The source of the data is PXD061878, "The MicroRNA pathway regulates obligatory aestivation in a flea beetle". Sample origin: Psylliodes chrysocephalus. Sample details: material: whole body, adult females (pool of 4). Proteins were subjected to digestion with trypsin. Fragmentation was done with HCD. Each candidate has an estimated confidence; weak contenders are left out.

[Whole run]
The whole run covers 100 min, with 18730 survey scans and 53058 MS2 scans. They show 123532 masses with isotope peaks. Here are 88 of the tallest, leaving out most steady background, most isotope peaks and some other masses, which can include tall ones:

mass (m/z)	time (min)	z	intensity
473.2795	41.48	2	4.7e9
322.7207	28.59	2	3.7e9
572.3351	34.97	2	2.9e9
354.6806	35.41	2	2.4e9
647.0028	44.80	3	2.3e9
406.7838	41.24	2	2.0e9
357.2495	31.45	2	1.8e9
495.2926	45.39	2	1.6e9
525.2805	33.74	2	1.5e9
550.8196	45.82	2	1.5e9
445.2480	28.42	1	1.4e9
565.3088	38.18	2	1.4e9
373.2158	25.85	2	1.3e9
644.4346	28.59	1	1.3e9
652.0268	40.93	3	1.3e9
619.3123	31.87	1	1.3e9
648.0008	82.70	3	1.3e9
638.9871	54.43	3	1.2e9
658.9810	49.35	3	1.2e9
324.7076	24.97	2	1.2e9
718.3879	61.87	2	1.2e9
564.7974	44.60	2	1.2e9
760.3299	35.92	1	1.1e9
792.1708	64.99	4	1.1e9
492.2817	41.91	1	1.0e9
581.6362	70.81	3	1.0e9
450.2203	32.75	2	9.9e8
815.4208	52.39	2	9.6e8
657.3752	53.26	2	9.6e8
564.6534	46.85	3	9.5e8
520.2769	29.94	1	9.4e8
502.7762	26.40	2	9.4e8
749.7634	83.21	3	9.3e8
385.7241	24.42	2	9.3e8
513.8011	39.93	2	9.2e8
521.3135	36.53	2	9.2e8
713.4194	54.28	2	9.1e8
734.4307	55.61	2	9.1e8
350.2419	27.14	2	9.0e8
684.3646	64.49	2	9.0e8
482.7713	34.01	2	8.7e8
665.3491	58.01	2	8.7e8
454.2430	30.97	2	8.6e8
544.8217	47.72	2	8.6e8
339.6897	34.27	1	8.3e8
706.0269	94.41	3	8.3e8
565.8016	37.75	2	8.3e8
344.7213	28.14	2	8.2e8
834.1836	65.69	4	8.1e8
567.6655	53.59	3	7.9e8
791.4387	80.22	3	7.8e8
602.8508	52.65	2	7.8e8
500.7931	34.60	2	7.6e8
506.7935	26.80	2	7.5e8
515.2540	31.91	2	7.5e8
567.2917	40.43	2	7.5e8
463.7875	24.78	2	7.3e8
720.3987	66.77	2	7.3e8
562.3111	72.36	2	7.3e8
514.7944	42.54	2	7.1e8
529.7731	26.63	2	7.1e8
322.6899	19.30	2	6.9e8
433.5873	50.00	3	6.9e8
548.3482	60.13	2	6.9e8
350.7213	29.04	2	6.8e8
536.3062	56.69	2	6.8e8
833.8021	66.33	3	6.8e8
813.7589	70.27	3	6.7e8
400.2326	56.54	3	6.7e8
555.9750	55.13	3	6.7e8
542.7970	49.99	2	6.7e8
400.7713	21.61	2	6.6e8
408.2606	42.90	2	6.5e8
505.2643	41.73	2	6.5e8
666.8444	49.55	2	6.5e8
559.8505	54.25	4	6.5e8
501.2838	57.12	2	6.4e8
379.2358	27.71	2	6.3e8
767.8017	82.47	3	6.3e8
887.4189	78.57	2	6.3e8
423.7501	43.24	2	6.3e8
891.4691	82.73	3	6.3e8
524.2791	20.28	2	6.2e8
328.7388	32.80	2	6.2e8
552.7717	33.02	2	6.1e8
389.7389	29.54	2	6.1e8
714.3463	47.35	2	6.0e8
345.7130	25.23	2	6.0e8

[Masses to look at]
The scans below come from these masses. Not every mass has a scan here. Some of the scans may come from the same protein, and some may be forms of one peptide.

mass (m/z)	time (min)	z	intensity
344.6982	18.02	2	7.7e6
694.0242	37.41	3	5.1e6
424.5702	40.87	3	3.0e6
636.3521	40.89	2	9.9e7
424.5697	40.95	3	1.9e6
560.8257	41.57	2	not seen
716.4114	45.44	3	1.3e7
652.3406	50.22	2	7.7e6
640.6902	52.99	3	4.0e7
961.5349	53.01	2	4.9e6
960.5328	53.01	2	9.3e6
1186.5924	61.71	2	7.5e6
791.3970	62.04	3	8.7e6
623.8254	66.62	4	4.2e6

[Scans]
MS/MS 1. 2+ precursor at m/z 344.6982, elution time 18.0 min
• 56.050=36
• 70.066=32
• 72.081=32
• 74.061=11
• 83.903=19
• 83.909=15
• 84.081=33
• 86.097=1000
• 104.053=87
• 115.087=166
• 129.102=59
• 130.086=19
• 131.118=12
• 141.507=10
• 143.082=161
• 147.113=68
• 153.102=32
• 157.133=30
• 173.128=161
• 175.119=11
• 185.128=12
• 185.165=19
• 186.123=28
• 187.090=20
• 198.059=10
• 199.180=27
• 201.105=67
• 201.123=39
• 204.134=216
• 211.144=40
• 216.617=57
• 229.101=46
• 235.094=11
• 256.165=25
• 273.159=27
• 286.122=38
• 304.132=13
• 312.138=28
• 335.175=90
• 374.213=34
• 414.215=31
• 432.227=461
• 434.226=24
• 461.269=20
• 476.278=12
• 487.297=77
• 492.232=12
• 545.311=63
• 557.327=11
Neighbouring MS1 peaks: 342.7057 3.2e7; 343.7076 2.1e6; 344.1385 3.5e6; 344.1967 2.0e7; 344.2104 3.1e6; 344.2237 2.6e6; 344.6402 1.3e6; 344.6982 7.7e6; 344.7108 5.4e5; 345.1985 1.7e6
Peak identities:
ion	m/z
imm(P)	70.066
imm(K-NH3)	84.081
imm(L/I)	86.097
imm(M)	104.053
a2	115.087
y1-H2O	129.102
y1-NH3	130.086
b2	143.082
y1	147.113
int AI-CO	157.133
int AI	185.128
y2-H2O	186.123
int PM-CO	201.105
y2	204.134
int IP	211.144
y4²⁺	216.617
int PM	229.101
b3	256.165
y5²⁺	273.159
int PMG	286.122
y3	335.175
y4-H2O	414.215
y4	432.227
y5	545.311
Match: AAIPMGK isolated at M+1
Match probability: 98%
Not ruled out: none
From: Reticulon-like protein (PSYICH_LOCUS14001, A0A9P0GMG5)

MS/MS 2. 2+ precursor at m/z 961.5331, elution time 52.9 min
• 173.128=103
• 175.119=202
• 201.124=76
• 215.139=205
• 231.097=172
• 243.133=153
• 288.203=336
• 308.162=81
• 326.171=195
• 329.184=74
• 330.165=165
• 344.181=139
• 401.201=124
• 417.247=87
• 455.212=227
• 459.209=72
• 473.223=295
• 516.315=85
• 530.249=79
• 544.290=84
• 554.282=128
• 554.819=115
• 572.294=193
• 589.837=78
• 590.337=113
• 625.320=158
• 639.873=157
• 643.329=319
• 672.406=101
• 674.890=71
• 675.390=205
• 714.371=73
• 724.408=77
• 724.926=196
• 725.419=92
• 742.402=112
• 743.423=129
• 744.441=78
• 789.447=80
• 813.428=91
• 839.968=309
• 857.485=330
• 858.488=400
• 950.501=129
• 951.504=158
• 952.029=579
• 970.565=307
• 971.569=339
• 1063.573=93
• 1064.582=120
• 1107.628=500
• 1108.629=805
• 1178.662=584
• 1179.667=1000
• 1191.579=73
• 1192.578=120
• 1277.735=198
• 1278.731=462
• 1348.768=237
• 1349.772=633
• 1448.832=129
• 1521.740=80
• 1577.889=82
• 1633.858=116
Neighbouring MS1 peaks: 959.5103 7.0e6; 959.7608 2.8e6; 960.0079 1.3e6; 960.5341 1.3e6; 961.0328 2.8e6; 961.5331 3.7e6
Peak identities:
ion	m/z
y1	175.119
a2	215.139
int TE	231.097
b2	243.133
y2	288.203
b3-H2O	326.171
int TEV	330.165
b3	344.181
int TEVA	401.201
y3	417.247
b4-H2O	455.212
b4	473.223
y4	516.315
b5-H2O	554.282
b5	572.294
y11²⁺	589.837
y11²⁺ isotope	590.337
b6-H2O	625.320
b6	643.329
y6	672.406
y13²⁺	674.890
y13²⁺ isotope	675.390
b7	742.402
b8	813.428
y8	857.485
y8 isotope	858.488
b9	950.501
b9 isotope	951.504
p-NH3²⁺	952.029
y9	970.565
y9 isotope	971.569
b10	1063.573
b10 isotope	1064.582
y10	1107.628
y10 isotope	1108.629
y11	1178.662
y11 isotope	1179.667
y12	1277.735
y12 isotope	1278.731
y13	1348.768
y13 isotope	1349.772
Match: EITEVAVAHINAGVVELR isolated at M+2
Match probability: 99%
Not ruled out: none
From: Reticulon-like protein (PSYICH_LOCUS14001, A0A9P0GMG5)

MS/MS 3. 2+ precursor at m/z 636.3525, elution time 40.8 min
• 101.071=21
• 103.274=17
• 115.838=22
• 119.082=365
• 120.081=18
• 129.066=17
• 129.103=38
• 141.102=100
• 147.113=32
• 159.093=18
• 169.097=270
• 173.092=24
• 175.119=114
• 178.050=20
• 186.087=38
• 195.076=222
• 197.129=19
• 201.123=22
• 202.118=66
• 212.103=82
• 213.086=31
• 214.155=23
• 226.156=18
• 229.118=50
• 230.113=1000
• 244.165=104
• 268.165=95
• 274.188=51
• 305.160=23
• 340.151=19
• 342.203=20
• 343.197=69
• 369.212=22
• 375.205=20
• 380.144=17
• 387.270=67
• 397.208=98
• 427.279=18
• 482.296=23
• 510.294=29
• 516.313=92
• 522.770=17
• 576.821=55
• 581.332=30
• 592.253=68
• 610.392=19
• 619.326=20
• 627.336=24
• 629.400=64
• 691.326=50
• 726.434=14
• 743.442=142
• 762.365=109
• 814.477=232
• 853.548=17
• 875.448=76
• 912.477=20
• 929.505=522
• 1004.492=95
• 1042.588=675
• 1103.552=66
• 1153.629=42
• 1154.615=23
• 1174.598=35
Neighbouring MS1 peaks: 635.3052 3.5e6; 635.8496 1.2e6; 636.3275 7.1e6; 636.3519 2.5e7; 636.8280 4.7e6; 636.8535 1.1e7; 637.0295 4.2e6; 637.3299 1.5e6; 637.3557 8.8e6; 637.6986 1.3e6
Peak identities:
ion	m/z
imm(Q)	101.071
y1	175.119
int AN	186.087
int ID-CO	201.123
a2	202.118
b2-H2O	212.103
b2-NH3	213.086
int ID	229.118
b2	230.113
y2	274.188
int EIV	342.203
b3	343.197
y3	387.270
y4	516.313
y10-H2O²⁺	576.821
y5	629.400
y6	743.442
y7	814.477
y8-NH3	912.477
y8	929.505
y9	1042.588
y10-NH3	1153.629
Match: TQIDANLEIVR
Match probability: 99%
Not ruled out: none
From: Reticulon-like protein (PSYICH_LOCUS14001, A0A9P0GMG5)

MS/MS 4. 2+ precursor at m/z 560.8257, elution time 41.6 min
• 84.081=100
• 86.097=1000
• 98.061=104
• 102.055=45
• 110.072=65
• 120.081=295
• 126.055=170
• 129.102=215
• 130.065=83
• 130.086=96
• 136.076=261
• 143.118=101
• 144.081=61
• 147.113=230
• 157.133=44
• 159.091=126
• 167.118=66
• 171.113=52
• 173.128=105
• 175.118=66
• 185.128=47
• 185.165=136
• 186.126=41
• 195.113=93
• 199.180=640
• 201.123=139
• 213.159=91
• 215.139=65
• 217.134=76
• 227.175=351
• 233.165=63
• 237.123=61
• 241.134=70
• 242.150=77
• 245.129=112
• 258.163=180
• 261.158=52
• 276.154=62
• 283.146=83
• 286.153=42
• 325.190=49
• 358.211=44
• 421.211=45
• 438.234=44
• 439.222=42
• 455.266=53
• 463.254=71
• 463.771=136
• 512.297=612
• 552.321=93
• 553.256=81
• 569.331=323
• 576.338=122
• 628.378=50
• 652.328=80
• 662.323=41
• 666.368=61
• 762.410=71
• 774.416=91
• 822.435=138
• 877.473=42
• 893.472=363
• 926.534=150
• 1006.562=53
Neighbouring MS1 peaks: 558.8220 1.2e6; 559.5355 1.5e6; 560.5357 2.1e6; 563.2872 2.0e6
Peak identities:
ion	m/z
imm(K-NH3)	84.081
imm(L/I)	86.097
imm(E)	102.055
imm(F)	120.081
y1-H2O	129.102
y1-NH3	130.086
y1	147.113
a2	167.118
b2	195.113
y2	276.154
int PFI	358.211
int PPFI	455.266
y8²⁺	463.771
y9²⁺	512.297
b5	552.321
y5	569.331
y8	926.534
y9-NH3	1006.562
Match: PPPFIPPVEK
Match probability: 98%
Not ruled out: none
From: Reticulon-like protein (PSYICH_LOCUS14001, A0A9P0GMG5)

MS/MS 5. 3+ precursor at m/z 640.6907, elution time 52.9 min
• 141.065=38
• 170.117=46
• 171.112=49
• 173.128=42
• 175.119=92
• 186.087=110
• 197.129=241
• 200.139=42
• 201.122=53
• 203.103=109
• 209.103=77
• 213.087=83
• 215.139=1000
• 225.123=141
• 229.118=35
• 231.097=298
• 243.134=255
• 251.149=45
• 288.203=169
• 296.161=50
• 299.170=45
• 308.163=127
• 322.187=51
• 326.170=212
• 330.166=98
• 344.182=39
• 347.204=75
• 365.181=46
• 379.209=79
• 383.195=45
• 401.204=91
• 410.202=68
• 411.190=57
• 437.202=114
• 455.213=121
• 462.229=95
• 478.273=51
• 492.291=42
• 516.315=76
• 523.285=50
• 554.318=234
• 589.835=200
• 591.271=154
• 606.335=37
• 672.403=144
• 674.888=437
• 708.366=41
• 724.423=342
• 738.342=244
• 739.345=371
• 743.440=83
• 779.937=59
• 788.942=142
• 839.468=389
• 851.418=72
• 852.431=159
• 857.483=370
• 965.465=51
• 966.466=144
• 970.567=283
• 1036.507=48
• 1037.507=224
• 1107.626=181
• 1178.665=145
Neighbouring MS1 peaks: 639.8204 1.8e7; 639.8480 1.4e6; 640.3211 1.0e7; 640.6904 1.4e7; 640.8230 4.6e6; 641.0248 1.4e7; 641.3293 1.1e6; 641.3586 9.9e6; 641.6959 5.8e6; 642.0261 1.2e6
Peak identities:
ion	m/z
int VA	171.112
y1	175.119
int NA	186.087
int EV-CO	201.122
int TE-CO	203.103
int AH	209.103
int TE-H2O	213.087
a2	215.139
b2-H2O	225.123
int EV	229.118
int TE	231.097
b2	243.134
int HI	251.149
y2	288.203
int INA	299.170
int AHI	322.187
b3-H2O	326.170
int TEV	330.166
b3	344.182
int AVAH	379.209
int TEVA	401.204
b4-H2O	455.213
y4	516.315
b10-H2O²⁺	523.285
y10²⁺	554.318
y11²⁺	589.835
y6	672.403
y13²⁺	674.888
y14²⁺	724.423
y7	743.440
y15-H2O²⁺	779.937
y15²⁺	788.942
y16²⁺	839.468
y8	857.483
y9	970.567
y10	1107.626
y11	1178.665
Match: EITEVAVAHINAGVVELR
Match probability: 99%
Not ruled out: none
From: Reticulon-like protein (PSYICH_LOCUS14001, A0A9P0GMG5)

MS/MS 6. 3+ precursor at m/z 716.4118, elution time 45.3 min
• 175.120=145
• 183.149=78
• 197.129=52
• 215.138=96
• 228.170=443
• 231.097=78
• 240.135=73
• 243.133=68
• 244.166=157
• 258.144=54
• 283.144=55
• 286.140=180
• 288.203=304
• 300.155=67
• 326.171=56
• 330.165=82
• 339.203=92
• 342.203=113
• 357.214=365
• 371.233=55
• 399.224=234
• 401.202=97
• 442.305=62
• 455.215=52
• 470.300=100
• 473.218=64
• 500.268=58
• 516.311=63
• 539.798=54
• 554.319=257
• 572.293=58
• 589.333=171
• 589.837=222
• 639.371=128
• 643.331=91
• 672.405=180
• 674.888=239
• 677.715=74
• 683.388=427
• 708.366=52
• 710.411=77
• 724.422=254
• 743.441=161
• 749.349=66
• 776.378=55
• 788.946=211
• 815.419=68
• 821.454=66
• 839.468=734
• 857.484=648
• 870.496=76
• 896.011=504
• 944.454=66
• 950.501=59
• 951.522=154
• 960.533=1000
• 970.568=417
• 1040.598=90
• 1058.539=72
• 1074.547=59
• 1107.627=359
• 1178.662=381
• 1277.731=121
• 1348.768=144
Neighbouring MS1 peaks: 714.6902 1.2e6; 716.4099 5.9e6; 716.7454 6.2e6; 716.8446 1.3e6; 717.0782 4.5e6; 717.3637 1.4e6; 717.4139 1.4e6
Against scan 5, the neutral mass is about 227.16 Da heavier. Recurring here: that scan's y10, y10²⁺, y11, y11²⁺, y13²⁺, y14²⁺, y15²⁺ and y16²⁺. Moved by the same mass: that scan's b2 to 470.300 (b4 here).
Peak identities:
ion	m/z
y1	175.120
int IT-H2O	197.129
int IT	215.138
b2	228.170
int TE	231.097
int KE-H2O	240.135
int EI	243.133
int KE	258.144
y2	288.203
int EVA	300.155
int TEV	330.165
b3-H2O	339.203
int VEL	342.203
b3	357.214
int EVAV	399.224
int TEVA	401.202
a4	442.305
b4	470.300
y4	516.311
y10²⁺	554.319
b11²⁺	589.333
y11²⁺	589.837
y12²⁺	639.371
y6	672.405
y13²⁺	674.888
y19³⁺	683.388
p-H2O³⁺	710.411
y14²⁺	724.422
y7	743.441
y15²⁺	788.946
y16²⁺	839.468
y8	857.484
b8	870.496
y17²⁺	896.011
y18-H2O²⁺	951.522
y18²⁺	960.533
y9	970.568
b10	1040.598
y10	1107.627
y11	1178.662
y12	1277.731
y13	1348.768
Match: VKEITEVAVAHINAGVVELR
Match probability: 99%
Not ruled out: none
From: Reticulon-like protein (PSYICH_LOCUS14001, A0A9P0GMG5)

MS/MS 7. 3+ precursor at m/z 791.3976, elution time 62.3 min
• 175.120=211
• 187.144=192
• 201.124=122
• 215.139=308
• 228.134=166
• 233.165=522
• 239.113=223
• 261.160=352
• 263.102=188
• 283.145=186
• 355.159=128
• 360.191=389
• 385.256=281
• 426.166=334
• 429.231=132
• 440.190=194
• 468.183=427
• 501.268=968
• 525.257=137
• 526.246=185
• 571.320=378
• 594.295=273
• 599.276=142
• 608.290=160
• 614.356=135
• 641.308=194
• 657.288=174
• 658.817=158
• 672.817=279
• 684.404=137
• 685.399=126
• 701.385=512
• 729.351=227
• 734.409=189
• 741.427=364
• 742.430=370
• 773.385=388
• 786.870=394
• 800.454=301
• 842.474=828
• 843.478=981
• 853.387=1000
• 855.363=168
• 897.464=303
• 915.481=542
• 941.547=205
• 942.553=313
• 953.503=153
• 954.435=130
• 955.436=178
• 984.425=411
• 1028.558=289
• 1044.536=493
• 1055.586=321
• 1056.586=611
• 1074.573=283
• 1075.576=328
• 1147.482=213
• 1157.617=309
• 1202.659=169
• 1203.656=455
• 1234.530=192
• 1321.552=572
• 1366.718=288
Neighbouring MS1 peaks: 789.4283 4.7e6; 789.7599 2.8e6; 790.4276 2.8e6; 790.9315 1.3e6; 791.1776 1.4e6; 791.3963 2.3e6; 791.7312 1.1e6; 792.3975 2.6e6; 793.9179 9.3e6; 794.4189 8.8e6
Peak identities:
ion	m/z
int PQE	355.159
a5	440.190
b5	468.183
y4	501.268
b11²⁺	608.290
y5	614.356
b12²⁺	672.817
y6	701.385
b13²⁺	729.351
b14²⁺	786.870
y7	800.454
y8-H2O	897.464
y8	915.481
b9	955.436
y9	1028.558
y10	1157.617
Match: TGDGHPFKDFLELDVSLPQEK
Match probability: 90%
Not ruled out: none
From: Reticulon-like protein (PSYICH_LOCUS14001, A0A9P0GMG5)

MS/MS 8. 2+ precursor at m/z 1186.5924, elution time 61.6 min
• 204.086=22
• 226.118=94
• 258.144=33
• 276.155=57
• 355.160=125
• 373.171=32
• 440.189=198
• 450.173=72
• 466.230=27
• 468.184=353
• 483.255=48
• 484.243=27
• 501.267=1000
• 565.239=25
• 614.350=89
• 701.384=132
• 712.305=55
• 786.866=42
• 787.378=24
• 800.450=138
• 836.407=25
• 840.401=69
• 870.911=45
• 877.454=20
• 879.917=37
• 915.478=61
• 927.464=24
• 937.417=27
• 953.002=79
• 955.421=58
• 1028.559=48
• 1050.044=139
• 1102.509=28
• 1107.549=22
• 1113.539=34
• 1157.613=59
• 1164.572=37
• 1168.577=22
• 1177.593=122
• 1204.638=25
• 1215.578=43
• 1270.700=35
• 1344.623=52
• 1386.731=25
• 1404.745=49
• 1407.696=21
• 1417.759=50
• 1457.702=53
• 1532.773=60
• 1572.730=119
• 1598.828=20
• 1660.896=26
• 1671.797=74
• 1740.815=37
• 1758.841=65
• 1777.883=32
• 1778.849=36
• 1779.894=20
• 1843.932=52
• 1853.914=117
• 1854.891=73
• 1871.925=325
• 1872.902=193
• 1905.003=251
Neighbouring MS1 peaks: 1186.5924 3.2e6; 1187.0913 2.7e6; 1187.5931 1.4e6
Same neutral mass as scan 7, at another charge. Recurring here: that scan's b14²⁺, y4, y5, y6, y7, y8, y9 and y10.
Peak identities:
ion	m/z
int PQ	226.118
y2-H2O	258.144
y2	276.155
int PQE	355.160
a5	440.189
b5-H2O	450.173
b5	468.184
y4-H2O	483.255
y4-NH3	484.243
y4	501.267
b6	565.239
y5	614.350
y6	701.384
b7	712.305
b14²⁺	786.866
y7	800.450
b15²⁺	836.407
b8	840.401
b16-H2O²⁺	870.911
b16²⁺	879.917
y8	915.478
b17-H2O²⁺	927.464
b9-H2O	937.417
y16²⁺	953.002
b9	955.421
y9	1028.559
y18²⁺	1050.044
y19²⁺	1107.549
b20²⁺	1113.539
y10	1157.613
p-H2O²⁺	1177.593
b11	1215.578
y11	1270.700
b12	1344.623
y12	1417.759
b13	1457.702
y13	1532.773
b14	1572.730
y14	1660.896
b15	1671.797
b16-H2O	1740.815
b16	1758.841
a17	1843.932
b17-H2O	1853.914
b17-NH3	1854.891
b17	1871.925
y16	1905.003
Match: TGDGHPFKDFLELDVSLPQEK
Match probability: 99%
Not ruled out: none
From: Reticulon-like protein (PSYICH_LOCUS14001, A0A9P0GMG5)

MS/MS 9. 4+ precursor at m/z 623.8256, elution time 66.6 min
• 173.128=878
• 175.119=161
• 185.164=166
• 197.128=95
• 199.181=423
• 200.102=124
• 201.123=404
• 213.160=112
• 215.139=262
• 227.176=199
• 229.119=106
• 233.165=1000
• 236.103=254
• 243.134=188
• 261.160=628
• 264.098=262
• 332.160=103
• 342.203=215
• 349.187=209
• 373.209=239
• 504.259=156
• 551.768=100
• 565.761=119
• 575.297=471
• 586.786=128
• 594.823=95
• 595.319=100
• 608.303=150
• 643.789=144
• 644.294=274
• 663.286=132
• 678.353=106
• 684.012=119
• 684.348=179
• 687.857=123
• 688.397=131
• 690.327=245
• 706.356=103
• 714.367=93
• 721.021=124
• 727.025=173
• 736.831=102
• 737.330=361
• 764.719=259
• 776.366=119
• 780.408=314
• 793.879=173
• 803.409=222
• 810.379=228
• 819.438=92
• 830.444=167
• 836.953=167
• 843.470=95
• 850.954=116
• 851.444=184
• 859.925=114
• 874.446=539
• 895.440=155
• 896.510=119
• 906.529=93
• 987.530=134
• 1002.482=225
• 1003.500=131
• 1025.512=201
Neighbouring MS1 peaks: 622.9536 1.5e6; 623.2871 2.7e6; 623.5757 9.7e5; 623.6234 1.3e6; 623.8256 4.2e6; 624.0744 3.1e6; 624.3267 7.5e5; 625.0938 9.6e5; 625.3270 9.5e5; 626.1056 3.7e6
Peak identities:
ion	m/z
a2	173.128
y1	175.119
b2	201.123
y10²⁺	594.823
y10²⁺ isotope	595.319
y5	678.353
y18³⁺	684.012
y18³⁺ isotope	684.348
y12²⁺	687.857
y19³⁺	727.025
y20³⁺	764.719
y14²⁺	780.408
y15²⁺	836.953
y18²⁺	1025.512
Match: SLLEDDFLGKGEGPDKLENFLR
Match probability: 90%
Not ruled out: none
From: Reticulon-like protein (PSYICH_LOCUS14001, A0A9P0GMG5)

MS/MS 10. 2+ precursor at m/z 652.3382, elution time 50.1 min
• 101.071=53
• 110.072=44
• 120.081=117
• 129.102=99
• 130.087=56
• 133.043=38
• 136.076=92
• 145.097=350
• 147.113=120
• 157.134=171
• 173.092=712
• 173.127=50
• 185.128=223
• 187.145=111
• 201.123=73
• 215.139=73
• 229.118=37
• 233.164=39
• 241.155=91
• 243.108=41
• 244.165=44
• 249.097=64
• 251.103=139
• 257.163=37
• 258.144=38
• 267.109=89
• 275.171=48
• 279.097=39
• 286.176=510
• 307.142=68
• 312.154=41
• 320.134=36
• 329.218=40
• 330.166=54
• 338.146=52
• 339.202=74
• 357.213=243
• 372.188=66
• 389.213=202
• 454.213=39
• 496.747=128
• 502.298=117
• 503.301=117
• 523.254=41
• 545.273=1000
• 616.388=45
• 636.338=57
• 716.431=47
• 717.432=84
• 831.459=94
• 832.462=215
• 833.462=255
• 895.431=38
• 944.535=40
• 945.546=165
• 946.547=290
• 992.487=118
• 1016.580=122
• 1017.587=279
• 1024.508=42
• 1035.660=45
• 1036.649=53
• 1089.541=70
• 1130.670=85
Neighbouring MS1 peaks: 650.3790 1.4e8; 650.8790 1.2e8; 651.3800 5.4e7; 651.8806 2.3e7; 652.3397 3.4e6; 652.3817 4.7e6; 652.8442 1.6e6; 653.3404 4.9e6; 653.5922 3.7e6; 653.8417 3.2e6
Peak identities:
ion	m/z
imm(F)	120.081
y1-H2O	129.102
y1-NH3	130.087
imm(C(cam))	133.043
y1	147.113
a2	187.145
b2	215.139
y2	307.142
y3	454.213
y9²⁺	496.747
int PPDAAA	523.254
y10²⁺	545.273
b9-H2O	832.462
y8	895.431
y9	992.487
y10	1089.541
Match: ITPPDAAAIFC(cam)K
Match probability: 99%
Not ruled out: none
From: Reticulon-like protein (PSYICH_LOCUS14001, A0A9P0GMG5)
Probable second peptide in the scan: TALAIDTIINQK, 2+, precursor 650.88. Ions: b2 173.092, y2 275.171, b3 286.176, b4 357.213, y3 389.213, y4 502.298, y6 716.431, y7 831.459, y8 944.535

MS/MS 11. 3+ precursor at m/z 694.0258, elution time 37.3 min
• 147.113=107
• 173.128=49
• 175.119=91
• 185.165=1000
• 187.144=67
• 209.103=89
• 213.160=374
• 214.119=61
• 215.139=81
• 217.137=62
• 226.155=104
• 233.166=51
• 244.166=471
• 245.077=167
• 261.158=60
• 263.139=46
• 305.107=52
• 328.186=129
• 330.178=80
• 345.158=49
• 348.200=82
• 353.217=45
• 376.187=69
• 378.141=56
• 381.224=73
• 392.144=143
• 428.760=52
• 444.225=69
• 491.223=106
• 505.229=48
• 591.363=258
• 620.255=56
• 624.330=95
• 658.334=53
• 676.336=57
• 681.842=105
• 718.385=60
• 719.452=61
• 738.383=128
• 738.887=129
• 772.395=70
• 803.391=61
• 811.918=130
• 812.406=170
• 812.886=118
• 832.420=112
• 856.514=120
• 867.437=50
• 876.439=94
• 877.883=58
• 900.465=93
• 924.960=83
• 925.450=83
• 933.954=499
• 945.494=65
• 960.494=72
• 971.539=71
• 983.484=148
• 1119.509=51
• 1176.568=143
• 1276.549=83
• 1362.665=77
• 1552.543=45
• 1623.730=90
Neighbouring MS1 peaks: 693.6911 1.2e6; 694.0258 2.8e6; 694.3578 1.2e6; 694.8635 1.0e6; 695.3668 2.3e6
Peak identities:
ion	m/z
y1	147.113
a2	185.165
b2	213.160
y2-H2O	226.155
int FL-CO	233.166
y2	244.166
int DE	245.077
int FL	261.158
b3	328.186
int PIH	348.200
int FLD	376.187
y3	381.224
int DEF	392.144
y7²⁺	428.760
int DEFL	505.229
y5	591.363
y10²⁺	624.330
y11²⁺	681.842
y6	719.452
y12²⁺	738.383
y12²⁺ isotope	738.887
y13²⁺	811.918
y7	856.514
y14-H2O²⁺	867.437
y14²⁺	876.439
y15-NH3²⁺	925.450
y15²⁺	933.954
y8	971.539
y16²⁺	983.484
y11	1362.665
Match: IVDEFLDFEDHKPIHPK isolated at M+1
Match probability: 99%
Not ruled out: none
From: Reticulon-like protein (PSYICH_LOCUS14001, A0A9P0GMG5)

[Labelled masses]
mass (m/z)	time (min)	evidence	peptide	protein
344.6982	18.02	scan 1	AAIPMGK isolated at M+1	Reticulon-like protein (A0A9P0GMG5)
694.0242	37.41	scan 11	IVDEFLDFEDHKPIHPK isolated at M+1	Reticulon-like protein (A0A9P0GMG5)
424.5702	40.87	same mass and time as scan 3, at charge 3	TQIDANLEIVR	Reticulon-like protein (A0A9P0GMG5)
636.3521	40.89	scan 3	TQIDANLEIVR	Reticulon-like protein (A0A9P0GMG5)
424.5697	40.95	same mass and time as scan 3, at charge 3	TQIDANLEIVR	Reticulon-like protein (A0A9P0GMG5)
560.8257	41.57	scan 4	PPPFIPPVEK	Reticulon-like protein (A0A9P0GMG5)
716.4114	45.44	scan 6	VKEITEVAVAHINAGVVELR	Reticulon-like protein (A0A9P0GMG5)
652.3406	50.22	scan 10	ITPPDAAAIFC(cam)K	Reticulon-like protein (A0A9P0GMG5)
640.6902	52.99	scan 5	EITEVAVAHINAGVVELR	Reticulon-like protein (A0A9P0GMG5)
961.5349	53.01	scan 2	EITEVAVAHINAGVVELR isolated at M+2	Reticulon-like protein (A0A9P0GMG5)
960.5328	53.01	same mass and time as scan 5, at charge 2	EITEVAVAHINAGVVELR	Reticulon-like protein (A0A9P0GMG5)
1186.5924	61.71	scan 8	TGDGHPFKDFLELDVSLPQEK	Reticulon-like protein (A0A9P0GMG5)
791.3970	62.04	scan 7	TGDGHPFKDFLELDVSLPQEK	Reticulon-like protein (A0A9P0GMG5)
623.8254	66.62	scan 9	SLLEDDFLGKGEGPDKLENFLR	Reticulon-like protein (A0A9P0GMG5)

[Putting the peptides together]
- Scans 1, 2, 3, 4, 5, 6, 7, 8, 9, 10 and 11: 9 peptides of Reticulon-like protein (PSYICH_LOCUS14001, A0A9P0GMG5). These scans cover residues 85-106, 141-157, 199-208, 243-254, 332-372, 425-435 and 447-453 of its 461 residues.